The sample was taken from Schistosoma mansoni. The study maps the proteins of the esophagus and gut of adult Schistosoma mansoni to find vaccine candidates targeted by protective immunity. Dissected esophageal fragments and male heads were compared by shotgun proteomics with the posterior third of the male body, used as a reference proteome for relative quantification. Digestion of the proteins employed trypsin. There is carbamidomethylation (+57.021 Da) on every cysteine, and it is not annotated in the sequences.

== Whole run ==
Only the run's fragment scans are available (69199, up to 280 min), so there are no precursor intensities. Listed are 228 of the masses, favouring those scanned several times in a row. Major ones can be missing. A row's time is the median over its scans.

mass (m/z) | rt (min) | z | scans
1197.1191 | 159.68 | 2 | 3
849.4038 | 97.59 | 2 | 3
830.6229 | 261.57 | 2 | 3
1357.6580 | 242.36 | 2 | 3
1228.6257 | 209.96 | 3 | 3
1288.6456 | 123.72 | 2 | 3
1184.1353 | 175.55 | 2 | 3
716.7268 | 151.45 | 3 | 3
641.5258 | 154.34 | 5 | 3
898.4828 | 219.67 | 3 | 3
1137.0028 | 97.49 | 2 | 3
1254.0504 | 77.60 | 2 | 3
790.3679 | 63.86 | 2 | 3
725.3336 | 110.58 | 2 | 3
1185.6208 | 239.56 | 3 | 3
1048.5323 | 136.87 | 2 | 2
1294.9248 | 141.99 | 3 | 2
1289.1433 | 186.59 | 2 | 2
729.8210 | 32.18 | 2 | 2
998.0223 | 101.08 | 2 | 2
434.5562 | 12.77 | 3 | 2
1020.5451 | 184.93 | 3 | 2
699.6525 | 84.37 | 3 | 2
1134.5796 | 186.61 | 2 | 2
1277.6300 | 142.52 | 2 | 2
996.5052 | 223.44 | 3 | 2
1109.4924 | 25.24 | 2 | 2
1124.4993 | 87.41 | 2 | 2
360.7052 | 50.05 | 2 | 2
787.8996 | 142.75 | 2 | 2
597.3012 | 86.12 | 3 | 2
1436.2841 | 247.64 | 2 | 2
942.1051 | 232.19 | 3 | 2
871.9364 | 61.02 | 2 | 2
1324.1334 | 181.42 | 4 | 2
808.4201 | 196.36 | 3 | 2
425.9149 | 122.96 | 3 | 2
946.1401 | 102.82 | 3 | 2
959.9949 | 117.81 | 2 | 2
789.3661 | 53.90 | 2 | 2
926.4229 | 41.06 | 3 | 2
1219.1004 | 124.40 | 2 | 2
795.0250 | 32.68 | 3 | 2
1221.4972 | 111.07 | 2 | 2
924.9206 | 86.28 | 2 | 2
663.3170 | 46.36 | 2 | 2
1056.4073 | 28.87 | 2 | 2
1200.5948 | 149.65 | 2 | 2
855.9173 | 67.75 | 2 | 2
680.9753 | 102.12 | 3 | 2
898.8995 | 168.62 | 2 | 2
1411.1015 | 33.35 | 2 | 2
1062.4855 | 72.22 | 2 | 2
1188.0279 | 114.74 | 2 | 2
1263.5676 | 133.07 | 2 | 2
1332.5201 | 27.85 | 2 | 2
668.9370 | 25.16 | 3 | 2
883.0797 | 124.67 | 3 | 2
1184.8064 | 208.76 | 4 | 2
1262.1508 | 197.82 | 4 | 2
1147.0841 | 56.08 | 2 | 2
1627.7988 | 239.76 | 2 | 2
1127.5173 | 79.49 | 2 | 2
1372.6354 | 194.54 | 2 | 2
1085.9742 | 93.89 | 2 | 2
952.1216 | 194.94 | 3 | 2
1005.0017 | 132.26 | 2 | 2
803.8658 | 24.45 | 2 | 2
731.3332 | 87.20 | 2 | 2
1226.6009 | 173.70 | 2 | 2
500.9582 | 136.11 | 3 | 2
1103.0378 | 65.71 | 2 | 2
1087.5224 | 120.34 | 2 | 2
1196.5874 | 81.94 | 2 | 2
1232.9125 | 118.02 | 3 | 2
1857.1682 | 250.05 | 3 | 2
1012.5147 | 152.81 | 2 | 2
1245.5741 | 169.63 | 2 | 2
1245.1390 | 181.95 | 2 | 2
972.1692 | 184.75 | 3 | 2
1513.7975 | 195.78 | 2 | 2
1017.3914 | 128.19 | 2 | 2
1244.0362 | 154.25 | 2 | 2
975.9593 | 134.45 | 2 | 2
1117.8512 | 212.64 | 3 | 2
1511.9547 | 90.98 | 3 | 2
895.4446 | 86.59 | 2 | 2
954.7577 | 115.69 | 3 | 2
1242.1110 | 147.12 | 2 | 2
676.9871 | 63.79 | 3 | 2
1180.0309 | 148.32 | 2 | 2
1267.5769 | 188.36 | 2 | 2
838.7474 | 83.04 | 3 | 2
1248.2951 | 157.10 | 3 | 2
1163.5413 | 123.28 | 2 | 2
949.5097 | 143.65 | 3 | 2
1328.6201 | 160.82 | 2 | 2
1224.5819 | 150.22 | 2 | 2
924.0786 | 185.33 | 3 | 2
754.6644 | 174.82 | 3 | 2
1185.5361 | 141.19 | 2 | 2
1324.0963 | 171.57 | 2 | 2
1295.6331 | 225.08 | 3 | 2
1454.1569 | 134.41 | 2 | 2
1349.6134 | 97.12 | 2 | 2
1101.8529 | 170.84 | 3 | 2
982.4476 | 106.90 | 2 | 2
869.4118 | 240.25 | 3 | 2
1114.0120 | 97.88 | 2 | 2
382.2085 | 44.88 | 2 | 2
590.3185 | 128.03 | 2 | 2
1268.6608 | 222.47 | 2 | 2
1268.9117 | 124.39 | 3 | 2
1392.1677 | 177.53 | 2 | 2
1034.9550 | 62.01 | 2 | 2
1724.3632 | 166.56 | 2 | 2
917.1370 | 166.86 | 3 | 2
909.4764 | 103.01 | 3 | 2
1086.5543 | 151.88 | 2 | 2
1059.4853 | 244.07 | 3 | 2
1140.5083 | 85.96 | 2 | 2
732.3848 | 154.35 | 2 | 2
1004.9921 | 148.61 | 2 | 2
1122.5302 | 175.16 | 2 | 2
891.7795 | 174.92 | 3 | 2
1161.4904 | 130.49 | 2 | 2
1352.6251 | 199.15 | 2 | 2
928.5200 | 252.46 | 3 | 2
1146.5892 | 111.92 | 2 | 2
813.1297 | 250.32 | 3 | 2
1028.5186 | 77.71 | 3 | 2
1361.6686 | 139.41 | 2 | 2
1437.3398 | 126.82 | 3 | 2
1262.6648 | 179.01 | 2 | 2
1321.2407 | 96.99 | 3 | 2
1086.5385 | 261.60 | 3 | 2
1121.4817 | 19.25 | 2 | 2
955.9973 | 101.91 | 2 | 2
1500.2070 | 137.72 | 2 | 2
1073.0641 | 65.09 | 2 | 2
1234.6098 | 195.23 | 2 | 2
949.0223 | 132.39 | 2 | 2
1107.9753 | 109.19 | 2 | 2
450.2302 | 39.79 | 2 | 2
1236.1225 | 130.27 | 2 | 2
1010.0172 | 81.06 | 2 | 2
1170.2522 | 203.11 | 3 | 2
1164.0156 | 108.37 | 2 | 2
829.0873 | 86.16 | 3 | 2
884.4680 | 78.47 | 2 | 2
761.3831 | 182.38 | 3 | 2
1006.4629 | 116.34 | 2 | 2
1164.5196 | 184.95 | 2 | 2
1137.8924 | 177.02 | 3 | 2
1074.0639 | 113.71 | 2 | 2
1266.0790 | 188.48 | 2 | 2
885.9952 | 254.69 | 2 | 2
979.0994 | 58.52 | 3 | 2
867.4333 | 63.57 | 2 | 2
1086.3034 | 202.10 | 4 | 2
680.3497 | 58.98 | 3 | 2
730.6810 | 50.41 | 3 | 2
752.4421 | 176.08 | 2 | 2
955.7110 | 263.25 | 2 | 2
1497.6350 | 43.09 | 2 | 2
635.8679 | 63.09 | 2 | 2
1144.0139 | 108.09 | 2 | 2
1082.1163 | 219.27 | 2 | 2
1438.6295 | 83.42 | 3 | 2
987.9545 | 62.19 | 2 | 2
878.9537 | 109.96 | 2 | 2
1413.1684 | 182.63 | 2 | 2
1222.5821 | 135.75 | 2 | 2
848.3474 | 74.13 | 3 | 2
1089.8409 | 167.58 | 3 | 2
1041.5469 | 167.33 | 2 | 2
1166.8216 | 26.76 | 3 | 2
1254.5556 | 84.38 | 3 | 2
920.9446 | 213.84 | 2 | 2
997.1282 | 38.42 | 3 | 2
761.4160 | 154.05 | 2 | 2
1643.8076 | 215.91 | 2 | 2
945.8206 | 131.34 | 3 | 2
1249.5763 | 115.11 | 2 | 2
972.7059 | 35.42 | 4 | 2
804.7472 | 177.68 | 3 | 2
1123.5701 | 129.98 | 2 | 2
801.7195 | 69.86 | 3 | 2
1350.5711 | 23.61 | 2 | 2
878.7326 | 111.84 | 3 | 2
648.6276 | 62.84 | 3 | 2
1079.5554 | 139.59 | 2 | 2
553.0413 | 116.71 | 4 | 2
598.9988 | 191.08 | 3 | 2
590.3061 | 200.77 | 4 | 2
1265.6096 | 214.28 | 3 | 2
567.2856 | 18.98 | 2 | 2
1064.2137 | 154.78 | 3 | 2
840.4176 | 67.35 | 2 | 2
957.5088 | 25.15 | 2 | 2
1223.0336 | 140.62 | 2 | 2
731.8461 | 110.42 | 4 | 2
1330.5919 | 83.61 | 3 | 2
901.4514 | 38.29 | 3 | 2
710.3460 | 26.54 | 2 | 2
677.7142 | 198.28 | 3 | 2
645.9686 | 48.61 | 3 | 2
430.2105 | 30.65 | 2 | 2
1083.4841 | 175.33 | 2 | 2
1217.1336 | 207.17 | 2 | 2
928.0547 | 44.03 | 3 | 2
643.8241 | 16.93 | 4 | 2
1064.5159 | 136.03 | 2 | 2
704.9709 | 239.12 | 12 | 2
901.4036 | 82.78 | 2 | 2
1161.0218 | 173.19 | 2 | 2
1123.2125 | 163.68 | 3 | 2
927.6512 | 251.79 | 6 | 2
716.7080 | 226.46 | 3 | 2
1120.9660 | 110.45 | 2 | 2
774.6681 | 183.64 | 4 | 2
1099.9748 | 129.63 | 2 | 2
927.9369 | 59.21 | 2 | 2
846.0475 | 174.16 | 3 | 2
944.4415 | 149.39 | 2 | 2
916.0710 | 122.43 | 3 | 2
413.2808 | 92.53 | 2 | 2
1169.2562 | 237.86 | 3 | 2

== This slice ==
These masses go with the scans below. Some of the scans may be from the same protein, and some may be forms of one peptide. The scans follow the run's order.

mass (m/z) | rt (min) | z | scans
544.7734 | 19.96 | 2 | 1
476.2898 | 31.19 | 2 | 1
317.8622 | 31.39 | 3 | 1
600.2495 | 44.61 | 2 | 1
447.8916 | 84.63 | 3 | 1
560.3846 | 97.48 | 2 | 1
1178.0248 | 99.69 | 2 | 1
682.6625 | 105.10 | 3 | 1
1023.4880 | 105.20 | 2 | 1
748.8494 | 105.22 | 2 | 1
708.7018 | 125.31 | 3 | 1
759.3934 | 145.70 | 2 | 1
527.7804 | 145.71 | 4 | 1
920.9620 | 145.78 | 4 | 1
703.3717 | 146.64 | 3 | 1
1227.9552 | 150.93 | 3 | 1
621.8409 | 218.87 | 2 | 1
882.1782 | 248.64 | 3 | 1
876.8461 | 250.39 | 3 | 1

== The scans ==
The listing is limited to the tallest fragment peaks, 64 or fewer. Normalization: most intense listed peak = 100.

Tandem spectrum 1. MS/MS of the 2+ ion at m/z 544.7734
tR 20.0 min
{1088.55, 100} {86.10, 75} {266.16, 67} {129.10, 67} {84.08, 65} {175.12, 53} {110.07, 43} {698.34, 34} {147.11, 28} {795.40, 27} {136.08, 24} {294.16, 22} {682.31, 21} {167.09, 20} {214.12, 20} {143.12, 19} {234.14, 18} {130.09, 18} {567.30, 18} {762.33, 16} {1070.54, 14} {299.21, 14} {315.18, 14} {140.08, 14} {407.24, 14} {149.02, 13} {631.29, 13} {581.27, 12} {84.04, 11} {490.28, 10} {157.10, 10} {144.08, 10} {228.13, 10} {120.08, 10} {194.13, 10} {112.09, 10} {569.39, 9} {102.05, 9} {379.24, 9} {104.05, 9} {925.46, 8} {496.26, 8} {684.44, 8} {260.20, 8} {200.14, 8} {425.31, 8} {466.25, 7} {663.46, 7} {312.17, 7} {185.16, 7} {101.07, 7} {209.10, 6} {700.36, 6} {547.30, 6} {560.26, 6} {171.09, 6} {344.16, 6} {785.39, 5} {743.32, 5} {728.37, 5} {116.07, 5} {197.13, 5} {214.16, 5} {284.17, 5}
Annotated peaks: imm(L/I) = 86.10, imm(M) = 104.05, imm(H) = 110.07, imm(R-NH3) = 112.09, a2 = 129.10, b2 = 157.10, y1 = 175.12, b3 = 214.12, internal-GGI = 228.13, y2 = 312.17, y4-CH4SO = 496.26, y4 = 560.26, y5-CH4SO = 567.30, y5 = 631.29, y6-CH4SO = 698.34, y6 = 762.33, y9-CH4SO = 925.46
Leading candidate: VGGIMATM[+15.9949]HR - fairly high

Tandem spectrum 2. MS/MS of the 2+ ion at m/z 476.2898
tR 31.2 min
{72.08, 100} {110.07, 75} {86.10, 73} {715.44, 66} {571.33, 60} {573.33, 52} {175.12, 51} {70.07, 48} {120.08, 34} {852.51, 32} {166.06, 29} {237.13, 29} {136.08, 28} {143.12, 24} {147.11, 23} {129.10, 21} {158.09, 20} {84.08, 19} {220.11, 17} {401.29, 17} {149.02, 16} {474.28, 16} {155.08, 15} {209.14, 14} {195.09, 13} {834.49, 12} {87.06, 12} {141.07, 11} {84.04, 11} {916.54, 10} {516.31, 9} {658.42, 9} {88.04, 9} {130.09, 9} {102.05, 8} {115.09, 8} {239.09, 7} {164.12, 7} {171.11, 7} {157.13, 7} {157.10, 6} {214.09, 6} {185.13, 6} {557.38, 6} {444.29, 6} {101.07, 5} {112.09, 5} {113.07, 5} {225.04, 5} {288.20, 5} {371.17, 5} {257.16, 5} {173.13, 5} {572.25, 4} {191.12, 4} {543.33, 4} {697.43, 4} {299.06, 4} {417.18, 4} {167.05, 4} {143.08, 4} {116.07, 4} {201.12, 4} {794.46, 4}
Annotated peaks: imm(V) = 72.08, imm(L/I) = 86.10, imm(H) = 110.07, imm(R-NH3) = 112.09, internal-LG-CO = 143.12, y1-NH3 = 158.09, internal-LG = 171.11, y1 = 175.12, internal-HG = 195.09, a2 = 209.14, b2 = 237.13, y2-NH3 = 257.16, y4 = 444.29, y5 = 557.38, y6 = 658.42, y7-H2O = 697.43, y7 = 715.44, y8-H2O = 834.49, y8 = 852.51
Leading candidate: VHGTLGLVR - high

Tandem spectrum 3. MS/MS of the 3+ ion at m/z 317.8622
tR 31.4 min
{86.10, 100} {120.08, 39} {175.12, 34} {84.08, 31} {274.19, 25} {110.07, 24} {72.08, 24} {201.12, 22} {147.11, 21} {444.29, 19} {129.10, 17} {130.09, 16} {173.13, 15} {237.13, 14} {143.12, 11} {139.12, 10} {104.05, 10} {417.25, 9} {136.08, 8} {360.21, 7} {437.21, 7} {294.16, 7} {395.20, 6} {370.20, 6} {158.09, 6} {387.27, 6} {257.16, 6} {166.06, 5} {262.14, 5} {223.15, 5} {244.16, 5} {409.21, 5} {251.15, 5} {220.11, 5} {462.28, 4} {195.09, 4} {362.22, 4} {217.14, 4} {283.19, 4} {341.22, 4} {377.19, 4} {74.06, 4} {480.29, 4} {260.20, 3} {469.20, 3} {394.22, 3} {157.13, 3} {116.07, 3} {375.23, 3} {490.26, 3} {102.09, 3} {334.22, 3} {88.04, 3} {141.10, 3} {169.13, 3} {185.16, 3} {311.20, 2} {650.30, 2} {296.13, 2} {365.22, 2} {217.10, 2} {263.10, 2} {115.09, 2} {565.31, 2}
Same neutral mass as scan 2, in a different charge state and at about the same time. Shared peaks include scan 2's b2, y1 and y4.
Annotated peaks: imm(V) = 72.08, imm(T) = 74.06, imm(L/I) = 86.10, imm(H) = 110.07, y1-NH3 = 158.09, y1 = 175.12, internal-HG = 195.09, b2 = 237.13, y2-NH3 = 257.16, y2 = 274.19, b3 = 294.16, internal-HGT = 296.13, b4-H2O = 377.19, y3 = 387.27, b4 = 395.20, y4 = 444.29, b6 = 565.31
Leading candidate: VHGTLGLVR - high

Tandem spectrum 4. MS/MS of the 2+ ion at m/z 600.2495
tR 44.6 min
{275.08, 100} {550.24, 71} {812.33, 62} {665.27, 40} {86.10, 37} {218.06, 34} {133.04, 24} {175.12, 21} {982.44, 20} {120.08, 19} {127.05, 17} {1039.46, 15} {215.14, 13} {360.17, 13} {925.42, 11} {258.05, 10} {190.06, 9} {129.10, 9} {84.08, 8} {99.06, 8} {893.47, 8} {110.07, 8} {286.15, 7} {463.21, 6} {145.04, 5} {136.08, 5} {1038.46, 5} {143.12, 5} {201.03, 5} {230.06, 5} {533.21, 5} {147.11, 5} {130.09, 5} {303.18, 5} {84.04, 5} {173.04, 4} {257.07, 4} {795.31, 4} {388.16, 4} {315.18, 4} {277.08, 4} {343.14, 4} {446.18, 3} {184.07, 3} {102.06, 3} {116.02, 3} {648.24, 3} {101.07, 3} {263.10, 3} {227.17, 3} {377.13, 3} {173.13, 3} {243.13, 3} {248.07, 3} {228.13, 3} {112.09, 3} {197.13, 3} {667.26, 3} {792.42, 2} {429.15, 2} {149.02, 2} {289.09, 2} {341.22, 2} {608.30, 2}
Annotated peaks: imm(Q-NH3) = 84.04, imm(L/I) = 86.10, imm(Q) = 101.07, imm(R-NH3) = 112.09, imm(F) = 120.08, a1 = 133.04, y1 = 175.12, a2 = 190.06, b2 = 218.06, internal-GGL = 228.13, internal-SC-H2O = 230.06, internal-SC = 248.07, b3-H2O = 257.07, internal-FD = 263.10, b3 = 275.08, y2-NH3 = 286.15, internal-CQ = 289.09, y2 = 303.18, a4 = 360.17, b4 = 388.16, y3-NH3 = 446.18, y3 = 463.21, y4-NH3 = 533.21, y4 = 550.24, y5-NH3 = 648.24, y5 = 665.27, y6-NH3 = 795.31, y6 = 812.33, y7 = 925.42, y8 = 982.44, y9 = 1039.46
Leading candidate: CGGLFDSCQR - high

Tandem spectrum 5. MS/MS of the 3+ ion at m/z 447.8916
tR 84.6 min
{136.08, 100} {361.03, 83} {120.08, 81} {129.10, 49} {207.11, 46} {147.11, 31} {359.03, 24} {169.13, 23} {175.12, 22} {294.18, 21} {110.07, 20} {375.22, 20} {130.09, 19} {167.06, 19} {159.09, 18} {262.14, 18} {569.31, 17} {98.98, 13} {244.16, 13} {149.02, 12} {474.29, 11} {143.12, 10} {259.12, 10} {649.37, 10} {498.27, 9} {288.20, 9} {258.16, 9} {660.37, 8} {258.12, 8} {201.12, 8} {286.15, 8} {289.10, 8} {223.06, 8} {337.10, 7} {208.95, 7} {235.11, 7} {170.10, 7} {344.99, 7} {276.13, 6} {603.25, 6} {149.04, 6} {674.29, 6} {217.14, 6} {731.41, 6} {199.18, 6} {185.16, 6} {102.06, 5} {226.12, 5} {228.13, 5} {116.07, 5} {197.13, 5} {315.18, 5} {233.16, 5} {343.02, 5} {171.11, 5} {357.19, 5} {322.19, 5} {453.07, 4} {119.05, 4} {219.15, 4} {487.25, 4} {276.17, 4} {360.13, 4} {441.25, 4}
Annotated peaks: imm(F) = 120.08, y1-H2O = 129.10, y1-NH3 = 130.09, y1 = 147.11, b2-H2O = 226.12, internal-VAG = 228.13, internal-AGF = 276.13, y2-H2O = 276.17, internal-CGA = 289.10, y2 = 294.18, y3 = 441.25, y4 = 498.27, y5 = 569.31, b6 = 603.25, b7 = 674.29
Leading candidate: DKCGAAAVAGFFK - high

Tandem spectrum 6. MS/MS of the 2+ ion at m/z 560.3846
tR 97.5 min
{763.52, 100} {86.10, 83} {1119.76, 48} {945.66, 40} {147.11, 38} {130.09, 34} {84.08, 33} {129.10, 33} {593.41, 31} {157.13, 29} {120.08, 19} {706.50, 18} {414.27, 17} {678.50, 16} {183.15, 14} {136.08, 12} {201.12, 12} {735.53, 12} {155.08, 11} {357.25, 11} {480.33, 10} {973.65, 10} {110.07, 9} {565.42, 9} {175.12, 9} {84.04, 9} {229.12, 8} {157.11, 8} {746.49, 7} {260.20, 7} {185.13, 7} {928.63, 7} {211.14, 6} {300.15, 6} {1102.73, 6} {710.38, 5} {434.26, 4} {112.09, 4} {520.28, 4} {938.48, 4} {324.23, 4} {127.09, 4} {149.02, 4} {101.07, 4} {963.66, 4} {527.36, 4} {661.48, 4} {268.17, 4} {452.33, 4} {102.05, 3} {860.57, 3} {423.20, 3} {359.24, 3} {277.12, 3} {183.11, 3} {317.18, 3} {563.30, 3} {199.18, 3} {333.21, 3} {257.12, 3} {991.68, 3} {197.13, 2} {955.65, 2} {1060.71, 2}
Annotated peaks: imm(K-NH3) = 84.08, imm(L/I) = 86.10, imm(R-NH3) = 112.09, internal-GP-CO = 127.09, y1-H2O = 129.10, y1-NH3 = 130.09, y1 = 147.11, internal-GP = 155.08, internal-PL-CO = 183.15, internal-PL = 211.14, y2 = 260.20, internal-LGP = 268.17, internal-PLL = 324.23, y3 = 357.25, y4 = 414.27, a4 = 452.33, b4 = 480.33, y5 = 527.36, a5 = 565.42, b5 = 593.41, a6 = 678.50, b6 = 706.50, a7 = 735.53, b7-NH3 = 746.49, b7 = 763.52, b8 = 860.57, a9 = 945.66, b9-H2O = 955.65, y9 = 963.66, b9 = 973.65, prec = 1119.76
Leading candidate: RPLLLLGPLK - high

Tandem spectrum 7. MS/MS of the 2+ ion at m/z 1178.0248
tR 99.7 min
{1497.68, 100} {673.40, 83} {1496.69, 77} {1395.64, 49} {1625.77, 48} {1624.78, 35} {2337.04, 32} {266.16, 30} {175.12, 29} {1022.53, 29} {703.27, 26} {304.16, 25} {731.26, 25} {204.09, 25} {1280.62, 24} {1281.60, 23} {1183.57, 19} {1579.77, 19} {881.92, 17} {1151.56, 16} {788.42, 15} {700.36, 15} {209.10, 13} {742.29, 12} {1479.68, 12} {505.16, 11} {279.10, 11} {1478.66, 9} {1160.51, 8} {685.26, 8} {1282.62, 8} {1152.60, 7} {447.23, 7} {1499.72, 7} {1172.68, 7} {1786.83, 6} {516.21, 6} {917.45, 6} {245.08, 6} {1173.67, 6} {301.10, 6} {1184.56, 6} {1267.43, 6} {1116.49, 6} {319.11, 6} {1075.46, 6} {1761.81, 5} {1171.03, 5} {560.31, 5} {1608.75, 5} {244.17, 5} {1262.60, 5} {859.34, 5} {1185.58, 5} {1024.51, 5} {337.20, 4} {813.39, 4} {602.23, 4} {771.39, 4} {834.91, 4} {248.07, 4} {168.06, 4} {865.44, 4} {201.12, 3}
Annotated peaks: y1 = 175.12, internal-AH = 209.10, b2 = 245.08, internal-HK = 266.16, internal-DY = 279.10, internal-AHK = 337.20, y4 = 447.23, b4-H2O = 505.16, y5 = 560.31, y6 = 673.40, a6 = 703.27, b6 = 731.26, y7-NH3 = 771.39, y7 = 788.42, y9 = 1022.53, y10 = 1151.56, y11-H2O = 1262.60, y11 = 1280.62, y12 = 1395.64, y13-H2O = 1478.66, y13 = 1496.69, y13 13C = 1497.68, y14 = 1624.78, y14 13C = 1625.77
Leading candidate: EDYDAHKTDEEYADLLNSAR - high

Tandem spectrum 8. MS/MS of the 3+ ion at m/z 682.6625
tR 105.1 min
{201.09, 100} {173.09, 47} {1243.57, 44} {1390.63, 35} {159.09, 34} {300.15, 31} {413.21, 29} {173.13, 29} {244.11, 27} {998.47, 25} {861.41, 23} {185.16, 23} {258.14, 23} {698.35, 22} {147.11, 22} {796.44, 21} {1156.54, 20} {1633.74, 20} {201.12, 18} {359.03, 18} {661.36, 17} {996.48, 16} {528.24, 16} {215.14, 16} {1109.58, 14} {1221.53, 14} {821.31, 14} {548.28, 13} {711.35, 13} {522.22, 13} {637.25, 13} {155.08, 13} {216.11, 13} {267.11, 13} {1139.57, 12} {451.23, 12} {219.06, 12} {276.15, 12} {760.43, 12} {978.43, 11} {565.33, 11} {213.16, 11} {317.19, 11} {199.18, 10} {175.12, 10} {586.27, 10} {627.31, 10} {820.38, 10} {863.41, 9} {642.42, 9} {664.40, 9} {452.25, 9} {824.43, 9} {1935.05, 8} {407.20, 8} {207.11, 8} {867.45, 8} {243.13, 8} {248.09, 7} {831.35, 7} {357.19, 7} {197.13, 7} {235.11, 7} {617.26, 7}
Annotated peaks: y1 = 147.11, imm(W) = 159.09, a2 = 173.09, internal-VL-CO = 185.16, b2 = 201.09, y3++ = 207.11, internal-VL = 213.16, internal-GW-CO = 216.11, internal-FS = 235.11, internal-GW = 244.11, y2-H2O = 258.14, internal-HE = 267.11, y2 = 276.15, b3 = 300.15, internal-LGW = 357.19, y3 = 413.21, b5-H2O = 452.25, y4 = 528.24, y5 = 627.31, y6 = 698.35, y7 = 861.41, y8 = 998.47, y10 = 1156.54, y11 = 1243.57, y12 = 1390.63
Leading candidate: AEVLGWFSGTHYAVDHEK - high

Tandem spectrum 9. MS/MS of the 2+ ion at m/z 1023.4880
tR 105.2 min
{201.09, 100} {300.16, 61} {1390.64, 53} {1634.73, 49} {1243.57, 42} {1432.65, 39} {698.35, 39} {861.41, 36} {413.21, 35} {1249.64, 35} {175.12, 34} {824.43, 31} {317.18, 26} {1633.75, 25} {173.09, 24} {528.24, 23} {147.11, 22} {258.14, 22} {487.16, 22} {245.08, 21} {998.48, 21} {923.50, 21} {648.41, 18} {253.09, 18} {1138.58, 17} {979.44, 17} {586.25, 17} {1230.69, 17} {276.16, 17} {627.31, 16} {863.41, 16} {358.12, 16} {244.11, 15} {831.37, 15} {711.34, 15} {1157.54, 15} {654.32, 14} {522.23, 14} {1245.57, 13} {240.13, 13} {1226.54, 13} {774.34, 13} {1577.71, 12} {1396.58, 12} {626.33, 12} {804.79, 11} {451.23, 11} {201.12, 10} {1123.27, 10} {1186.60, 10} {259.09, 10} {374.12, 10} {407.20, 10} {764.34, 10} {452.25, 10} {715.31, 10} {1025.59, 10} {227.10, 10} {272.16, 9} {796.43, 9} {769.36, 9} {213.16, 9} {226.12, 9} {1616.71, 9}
Same neutral mass as scan 8, in a different charge state and at about the same time. The peaks in common include that scan's y3, y4, y5, y6, y7, y8, y11 and y12.
Annotated peaks: y1 = 147.11, a2 = 173.09, b2 = 201.09, internal-VL = 213.16, internal-GW = 244.11, internal-DH = 253.09, y2-H2O = 258.14, a3 = 272.16, y2 = 276.16, b3 = 300.16, y3 = 413.21, b5-H2O = 452.25, y4 = 528.24, y5 = 627.31, y6 = 698.35, y7 = 861.41, y8 = 998.48, y11-NH3 = 1226.54, y11 = 1243.57, y12 = 1390.64, y14-NH3 = 1616.71, b15 = 1633.75
Leading candidate: AEVLGWFSGTHYAVDHEK - high

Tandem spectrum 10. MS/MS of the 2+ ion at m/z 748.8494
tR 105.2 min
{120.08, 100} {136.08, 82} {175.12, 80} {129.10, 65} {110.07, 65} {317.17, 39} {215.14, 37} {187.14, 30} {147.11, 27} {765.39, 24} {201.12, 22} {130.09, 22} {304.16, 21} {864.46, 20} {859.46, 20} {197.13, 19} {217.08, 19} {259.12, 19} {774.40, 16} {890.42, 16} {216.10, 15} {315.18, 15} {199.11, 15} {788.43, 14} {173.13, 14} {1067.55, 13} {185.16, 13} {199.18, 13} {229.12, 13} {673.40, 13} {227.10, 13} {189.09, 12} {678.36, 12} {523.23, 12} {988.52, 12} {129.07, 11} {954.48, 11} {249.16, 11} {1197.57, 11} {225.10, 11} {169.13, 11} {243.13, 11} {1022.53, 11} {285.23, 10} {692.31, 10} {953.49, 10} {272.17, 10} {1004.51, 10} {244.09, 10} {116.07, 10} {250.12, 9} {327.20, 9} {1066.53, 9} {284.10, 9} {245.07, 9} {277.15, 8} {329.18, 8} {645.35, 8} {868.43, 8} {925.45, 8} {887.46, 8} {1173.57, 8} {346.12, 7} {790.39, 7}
Relative to scan 7, this peptide measures about 858.35 Da lighter. Shared peaks include scan 7's y1, y6, y7 and y9.
Annotated peaks: imm(Y) = 136.08, y1 = 175.12, a2 = 189.09, b2 = 217.08, y3-H2O = 315.18, b3 = 346.12, y6 = 673.40, y7 = 788.43, y8 = 859.46, y9 = 1022.53
Leading candidate: TDEEYADLLNSAR - high

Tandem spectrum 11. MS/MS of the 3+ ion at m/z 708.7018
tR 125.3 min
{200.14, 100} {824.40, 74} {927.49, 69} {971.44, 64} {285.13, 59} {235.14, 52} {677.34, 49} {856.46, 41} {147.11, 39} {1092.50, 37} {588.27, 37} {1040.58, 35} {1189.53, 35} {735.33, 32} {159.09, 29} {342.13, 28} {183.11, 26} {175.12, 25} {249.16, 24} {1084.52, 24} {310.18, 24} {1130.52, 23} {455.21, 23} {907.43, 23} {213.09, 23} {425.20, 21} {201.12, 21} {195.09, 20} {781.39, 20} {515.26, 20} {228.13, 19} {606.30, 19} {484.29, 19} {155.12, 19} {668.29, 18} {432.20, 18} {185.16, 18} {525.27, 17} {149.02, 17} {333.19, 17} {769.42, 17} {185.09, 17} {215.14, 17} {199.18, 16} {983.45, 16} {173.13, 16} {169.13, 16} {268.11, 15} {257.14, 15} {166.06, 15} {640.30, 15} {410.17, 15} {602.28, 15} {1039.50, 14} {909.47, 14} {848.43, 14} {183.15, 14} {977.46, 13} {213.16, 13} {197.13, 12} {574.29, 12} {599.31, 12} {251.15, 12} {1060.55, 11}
Annotated peaks: y1 = 147.11, b2 = 195.09, b4 = 410.17, y4 = 484.29, y5 = 599.31, b6 = 606.30, b7 = 677.34, y7 = 769.42, b8 = 824.40, y8 = 856.46, y9-H2O = 909.47, y9 = 927.49, b9 = 971.44, y10 = 1040.58, b10 = 1084.52
Leading candidate: GHQSPVAFM[+15.9949]IIASGLDSHLK - high

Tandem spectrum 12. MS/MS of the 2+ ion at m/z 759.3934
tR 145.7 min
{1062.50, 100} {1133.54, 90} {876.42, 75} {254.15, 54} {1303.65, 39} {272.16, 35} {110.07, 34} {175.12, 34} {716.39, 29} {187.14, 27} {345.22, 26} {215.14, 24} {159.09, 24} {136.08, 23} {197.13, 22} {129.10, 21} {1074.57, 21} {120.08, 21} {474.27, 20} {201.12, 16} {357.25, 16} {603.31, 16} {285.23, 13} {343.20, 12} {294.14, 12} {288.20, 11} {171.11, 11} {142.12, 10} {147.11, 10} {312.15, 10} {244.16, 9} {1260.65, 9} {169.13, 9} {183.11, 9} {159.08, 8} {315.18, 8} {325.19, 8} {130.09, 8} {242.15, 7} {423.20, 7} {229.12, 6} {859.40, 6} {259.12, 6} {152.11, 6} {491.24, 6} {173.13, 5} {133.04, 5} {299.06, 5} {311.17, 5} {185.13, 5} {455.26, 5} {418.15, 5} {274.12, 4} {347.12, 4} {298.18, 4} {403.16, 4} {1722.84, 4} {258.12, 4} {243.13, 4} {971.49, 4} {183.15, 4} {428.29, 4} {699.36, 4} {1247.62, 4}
Annotated peaks: imm(C(cam)) = 133.04, internal-TG = 159.08, imm(W) = 159.09, internal-GL = 171.11, y1 = 175.12, internal-LA = 185.13, a2 = 187.14, b2-H2O = 197.13, b2 = 215.14, internal-GLA = 242.15, internal-LE = 243.13, a3 = 244.16, b3-H2O = 254.15, internal-AW = 258.12, b3 = 272.16, internal-CL = 274.12, y2 = 288.20, internal-TGLA = 343.20, y3 = 345.22, internal-WC = 347.12, internal-CLE = 403.16, internal-AWC = 418.15, y4 = 474.27, y5 = 603.31, y6-NH3 = 699.36, y6 = 716.39, y7-NH3 = 859.40, y7 = 876.42, y8 = 1062.50, y9 = 1133.54, y11 = 1303.65
Leading candidate: LTGLAWCLEEGLR - high

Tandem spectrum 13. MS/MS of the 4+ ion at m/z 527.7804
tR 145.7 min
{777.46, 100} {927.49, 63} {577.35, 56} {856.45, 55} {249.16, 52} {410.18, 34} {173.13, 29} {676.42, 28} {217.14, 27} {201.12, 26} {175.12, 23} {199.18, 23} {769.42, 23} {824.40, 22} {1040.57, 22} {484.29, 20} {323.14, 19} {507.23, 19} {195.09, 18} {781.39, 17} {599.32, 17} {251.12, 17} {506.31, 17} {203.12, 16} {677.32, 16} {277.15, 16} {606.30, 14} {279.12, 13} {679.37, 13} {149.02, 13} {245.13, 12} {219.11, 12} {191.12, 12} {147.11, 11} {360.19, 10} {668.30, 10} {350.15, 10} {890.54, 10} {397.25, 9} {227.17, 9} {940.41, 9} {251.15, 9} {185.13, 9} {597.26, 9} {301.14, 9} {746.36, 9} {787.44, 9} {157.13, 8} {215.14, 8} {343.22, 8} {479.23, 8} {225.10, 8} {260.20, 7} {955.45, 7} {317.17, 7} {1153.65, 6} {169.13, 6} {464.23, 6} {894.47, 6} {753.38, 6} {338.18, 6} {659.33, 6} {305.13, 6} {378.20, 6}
Compared with scan 11, the neutral mass is about 15.99 Da lighter. Recurring here: scan 11's b8, y1, y4, y5, y7, y8, y9 and y10. Moved by the same mass: that scan's b9 to 955.45.
Annotated peaks: y1 = 147.11, b2 = 195.09, y2 = 260.20, b3-H2O = 305.13, b3 = 323.14, internal-SHL = 338.18, internal-AFM = 350.15, y3 = 397.25, b4 = 410.18, y4 = 484.29, b5 = 507.23, y5 = 599.32, b6 = 606.30, b7-H2O = 659.33, y7 = 769.42, b8 = 824.40, y8 = 856.45, y9 = 927.49, b9 = 955.45, y10 = 1040.57, y11 = 1153.65
Leading candidate: GHQSPVAFMIIASGLDSHLK - high
Likely also present: YLTVAAIFR, charge 2, m/z 527.31; its peaks: y1 = 175.12, b2 = 277.15, b3 = 378.20, y4 = 506.31, y5 = 577.35, y6 = 676.42, y7 = 777.46, y8 = 890.54

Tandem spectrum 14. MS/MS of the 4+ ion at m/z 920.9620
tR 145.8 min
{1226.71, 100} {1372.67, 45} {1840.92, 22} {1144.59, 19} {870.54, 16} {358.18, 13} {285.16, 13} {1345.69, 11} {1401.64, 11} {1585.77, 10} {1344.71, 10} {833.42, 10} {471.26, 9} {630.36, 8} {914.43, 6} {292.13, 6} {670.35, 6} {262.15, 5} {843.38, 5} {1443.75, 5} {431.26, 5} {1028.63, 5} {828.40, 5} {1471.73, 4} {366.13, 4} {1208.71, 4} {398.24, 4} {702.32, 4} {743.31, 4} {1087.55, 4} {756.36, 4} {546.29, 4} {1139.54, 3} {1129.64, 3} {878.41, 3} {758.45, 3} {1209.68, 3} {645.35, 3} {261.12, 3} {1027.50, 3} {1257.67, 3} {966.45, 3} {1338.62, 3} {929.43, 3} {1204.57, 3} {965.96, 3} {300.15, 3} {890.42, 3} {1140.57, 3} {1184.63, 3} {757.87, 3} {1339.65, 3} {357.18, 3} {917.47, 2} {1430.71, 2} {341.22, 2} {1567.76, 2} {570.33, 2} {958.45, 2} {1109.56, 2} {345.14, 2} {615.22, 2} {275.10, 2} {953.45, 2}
Annotated peaks: y2 = 262.15, internal-DIA = 300.15, b3 = 345.14, internal-PTGT = 357.18, internal-PLAYT = 546.29, b13++ = 757.87, b15-NH3++ = 828.40, y8 = 870.54, b8 = 917.47, b18++ = 965.96, y11 = 1129.64, b33+++ = 1140.57, y12-H2O = 1208.71, y12-NH3 = 1209.68, y12 = 1226.71, b12 = 1401.64, b30++ = 1567.76, b14 = 1585.77, prec++ = 1840.92
Leading candidate: NTEKPLAYTHMDIASSNGPCPGIPTGTPILTLASR - fairly high

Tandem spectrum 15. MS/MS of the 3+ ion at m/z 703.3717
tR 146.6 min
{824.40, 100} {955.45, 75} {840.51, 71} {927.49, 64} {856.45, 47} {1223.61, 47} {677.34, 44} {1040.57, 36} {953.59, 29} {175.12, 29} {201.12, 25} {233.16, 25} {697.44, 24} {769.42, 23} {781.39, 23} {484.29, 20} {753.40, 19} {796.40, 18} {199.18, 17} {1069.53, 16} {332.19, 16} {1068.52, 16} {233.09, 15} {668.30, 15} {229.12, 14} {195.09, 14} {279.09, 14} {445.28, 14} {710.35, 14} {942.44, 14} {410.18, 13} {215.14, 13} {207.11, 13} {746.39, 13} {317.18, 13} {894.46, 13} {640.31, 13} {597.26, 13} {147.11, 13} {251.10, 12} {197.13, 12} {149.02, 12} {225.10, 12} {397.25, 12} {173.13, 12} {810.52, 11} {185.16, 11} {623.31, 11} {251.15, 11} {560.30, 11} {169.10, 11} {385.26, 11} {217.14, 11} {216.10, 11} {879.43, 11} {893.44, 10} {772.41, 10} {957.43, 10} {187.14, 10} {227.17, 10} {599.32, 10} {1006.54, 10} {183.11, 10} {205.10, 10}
The same neutral mass as scan 13, at another charge. Recurring here: that scan's b9, y3, y4, y5, y7, y8, y9 and y10.
Annotated peaks: b2 = 195.09, internal-ASG = 216.10, y3 = 397.25, b4 = 410.18, y4 = 484.29, y5 = 599.32, b7 = 677.34, b15-H2O++ = 746.39, y7 = 769.42, a8 = 796.40, b8 = 824.40, y8 = 856.45, y9 = 927.49, b9 = 955.45, y10 = 1040.57, b10 = 1068.52
Leading candidate: GHQSPVAFMIIASGLDSHLK - high

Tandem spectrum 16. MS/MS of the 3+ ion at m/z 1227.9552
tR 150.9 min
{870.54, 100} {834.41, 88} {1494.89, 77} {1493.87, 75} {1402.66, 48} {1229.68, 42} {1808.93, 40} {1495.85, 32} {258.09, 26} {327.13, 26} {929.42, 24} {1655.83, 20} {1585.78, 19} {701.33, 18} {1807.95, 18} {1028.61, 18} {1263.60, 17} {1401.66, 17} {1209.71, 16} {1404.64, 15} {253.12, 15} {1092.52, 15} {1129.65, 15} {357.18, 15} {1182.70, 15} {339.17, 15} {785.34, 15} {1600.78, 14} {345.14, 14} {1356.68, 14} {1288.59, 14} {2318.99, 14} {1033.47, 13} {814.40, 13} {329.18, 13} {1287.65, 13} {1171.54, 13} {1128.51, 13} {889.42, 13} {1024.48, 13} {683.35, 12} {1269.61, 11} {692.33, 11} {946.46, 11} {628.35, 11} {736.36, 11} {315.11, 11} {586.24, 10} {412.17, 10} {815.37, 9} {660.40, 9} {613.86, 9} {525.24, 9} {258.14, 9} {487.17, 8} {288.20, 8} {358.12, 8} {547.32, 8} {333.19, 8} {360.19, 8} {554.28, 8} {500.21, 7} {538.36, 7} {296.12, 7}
Annotated peaks: internal-GPC = 315.11, b3-H2O = 327.13, y3 = 333.19, b3 = 345.14, internal-PTGT = 357.18, internal-GPCP = 412.17, internal-PILTL = 538.36, y5 = 547.32, y12++ = 613.86, y6 = 660.40, internal-PLAYTH = 683.35, b12-H2O++ = 692.33, b12++ = 701.33, y8 = 870.54, y10 = 1028.61, y11 = 1129.65, b22++ = 1171.54, b11-NH3 = 1269.61, b12 = 1401.66, b12 13C = 1402.66, y15 = 1493.87, b14 = 1585.78, y18 = 1807.95
Leading candidate: NTEKPLAYTHMDIASSNGPCPGIPTGTPILTLASR isolated at M+1 - medium / NTEKPLAYTHMDIASSN[+0.9840]GPCPGIPTGTPILTLASR - very low
Either deamidation, or the instrument picked a heavier isotope.

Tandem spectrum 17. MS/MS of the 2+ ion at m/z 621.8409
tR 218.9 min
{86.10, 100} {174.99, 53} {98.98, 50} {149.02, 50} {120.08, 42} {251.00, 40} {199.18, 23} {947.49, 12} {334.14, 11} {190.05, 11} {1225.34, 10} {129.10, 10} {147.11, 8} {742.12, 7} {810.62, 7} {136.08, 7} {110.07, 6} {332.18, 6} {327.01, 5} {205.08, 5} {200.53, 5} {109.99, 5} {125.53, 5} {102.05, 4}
Annotated peaks: none made
Leading candidate: no reliable match

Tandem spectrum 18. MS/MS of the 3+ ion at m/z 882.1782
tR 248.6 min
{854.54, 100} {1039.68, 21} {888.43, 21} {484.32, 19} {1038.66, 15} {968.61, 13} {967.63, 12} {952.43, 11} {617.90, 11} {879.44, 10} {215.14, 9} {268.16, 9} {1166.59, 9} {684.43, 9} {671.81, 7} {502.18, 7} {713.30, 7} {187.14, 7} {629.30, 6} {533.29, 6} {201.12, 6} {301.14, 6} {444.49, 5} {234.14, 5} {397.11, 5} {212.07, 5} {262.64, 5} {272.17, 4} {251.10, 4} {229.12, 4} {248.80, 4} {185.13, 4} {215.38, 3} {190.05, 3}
Annotated peaks: internal-LA = 185.13, internal-TI-CO = 187.14, internal-LS = 201.12, internal-TI = 215.14, b9++ = 484.32, b12-H2O++ = 617.90, b6 = 684.43, b8 = 854.54, y8-CH4SO = 888.43, y8 = 952.43, b9 = 967.63, b10 = 1038.66
Leading candidate: RLSTILLGLAITLITIGM[+15.9949]ATSQWR - low

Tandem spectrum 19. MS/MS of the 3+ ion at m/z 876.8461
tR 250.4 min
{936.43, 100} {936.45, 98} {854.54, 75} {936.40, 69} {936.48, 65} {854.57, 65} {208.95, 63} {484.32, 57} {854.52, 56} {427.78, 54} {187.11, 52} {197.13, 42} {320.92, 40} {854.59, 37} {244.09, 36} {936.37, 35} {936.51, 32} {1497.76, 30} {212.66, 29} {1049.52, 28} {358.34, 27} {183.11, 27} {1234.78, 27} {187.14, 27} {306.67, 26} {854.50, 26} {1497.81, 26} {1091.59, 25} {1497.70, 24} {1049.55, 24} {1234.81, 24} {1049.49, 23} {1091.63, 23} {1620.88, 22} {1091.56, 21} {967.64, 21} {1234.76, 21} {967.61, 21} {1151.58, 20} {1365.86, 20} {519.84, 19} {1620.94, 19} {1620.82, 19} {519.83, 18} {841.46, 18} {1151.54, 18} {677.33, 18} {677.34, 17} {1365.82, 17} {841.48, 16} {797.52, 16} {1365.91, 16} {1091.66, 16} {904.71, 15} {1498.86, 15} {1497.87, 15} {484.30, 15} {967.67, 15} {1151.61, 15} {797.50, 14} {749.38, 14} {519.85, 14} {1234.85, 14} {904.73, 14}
Annotated peaks: b8++ = 427.78, b9++ = 484.32, b10++ = 519.83, y5 = 677.34, b7 = 797.52, b8 = 854.54, y8 = 936.43, b19-H2O++ = 967.61, b9 = 967.64, y9 = 1049.52, b12-H2O = 1234.78, b13 = 1365.86
Leading candidate: RLSTILLGLAITLITIGMATSQWR - fairly high

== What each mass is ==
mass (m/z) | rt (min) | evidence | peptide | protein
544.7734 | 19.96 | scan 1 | VGGIMATM[+15.9949]HR | PwLAP aminopeptidase (M17 family) (A0A5K4F847)
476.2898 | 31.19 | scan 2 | VHGTLGLVR | PwLAP aminopeptidase (M17 family) (A0A5K4F847)
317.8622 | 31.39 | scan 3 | VHGTLGLVR | PwLAP aminopeptidase (M17 family) (A0A5K4F847)
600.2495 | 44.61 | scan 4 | CGGLFDSCQR | Neutral sphingomyelinase (A0A3Q0KHF6)
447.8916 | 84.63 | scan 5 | DKCGAAAVAGFFK | PwLAP aminopeptidase (M17 family) (A0A5K4F847)
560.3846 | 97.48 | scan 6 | RPLLLLGPLK | PwLAP aminopeptidase (M17 family) (A0A5K4F847)
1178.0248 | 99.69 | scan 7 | EDYDAHKTDEEYADLLNSAR | PwLAP aminopeptidase (M17 family) (A0A5K4F847)
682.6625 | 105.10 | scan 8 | AEVLGWFSGTHYAVDHEK | PwLAP aminopeptidase (M17 family) (A0A5K4F847)
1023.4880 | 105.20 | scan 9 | AEVLGWFSGTHYAVDHEK | PwLAP aminopeptidase (M17 family) (A0A5K4F847)
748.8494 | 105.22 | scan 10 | TDEEYADLLNSAR | PwLAP aminopeptidase (M17 family) (A0A5K4F847)
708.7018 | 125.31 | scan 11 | GHQSPVAFM[+15.9949]IIASGLDSHLK | PwLAP aminopeptidase (M17 family) (A0A5K4F847)
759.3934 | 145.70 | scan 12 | LTGLAWCLEEGLR | PwLAP aminopeptidase (M17 family) (A0A5K4F847)
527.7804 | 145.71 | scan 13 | GHQSPVAFMIIASGLDSHLK | PwLAP aminopeptidase (M17 family) (A0A5K4F847)
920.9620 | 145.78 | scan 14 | NTEKPLAYTHMDIASSNGPCPGIPTGTPILTLASR | PwLAP aminopeptidase (M17 family) (A0A5K4F847)
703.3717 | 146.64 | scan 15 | GHQSPVAFMIIASGLDSHLK | PwLAP aminopeptidase (M17 family) (A0A5K4F847)
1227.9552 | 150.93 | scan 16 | NTEKPLAYTHMDIASSNGPCPGIPTGTPILTLASR isolated at M+1 (uncertain) | PwLAP aminopeptidase (M17 family) (A0A5K4F847)
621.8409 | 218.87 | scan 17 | unknown | -
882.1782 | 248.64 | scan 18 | RLSTILLGLAITLITIGM[+15.9949]ATSQWR (uncertain) | Neutral sphingomyelinase (A0A3Q0KHF6), if the peptide is right
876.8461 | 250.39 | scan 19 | RLSTILLGLAITLITIGMATSQWR | Neutral sphingomyelinase (A0A3Q0KHF6)

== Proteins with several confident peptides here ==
- Scans 1, 2, 3, 5, 6, 7, 8, 9, 10, 11, 12, 13, 14, 15 and 16: 10 peptides of PwLAP aminopeptidase (M17 family) (A0A5K4F847). These scans cover residues 137-146, 199-229, 328-350, 362-370, 479-498 and 507-561 of its 575 residues.
- Scans 4 and 19: 2 peptides of Neutral sphingomyelinase (A0A3Q0KHF6). These scans cover residues 6-39 of its 151 residues. Scan 18 may belong here too.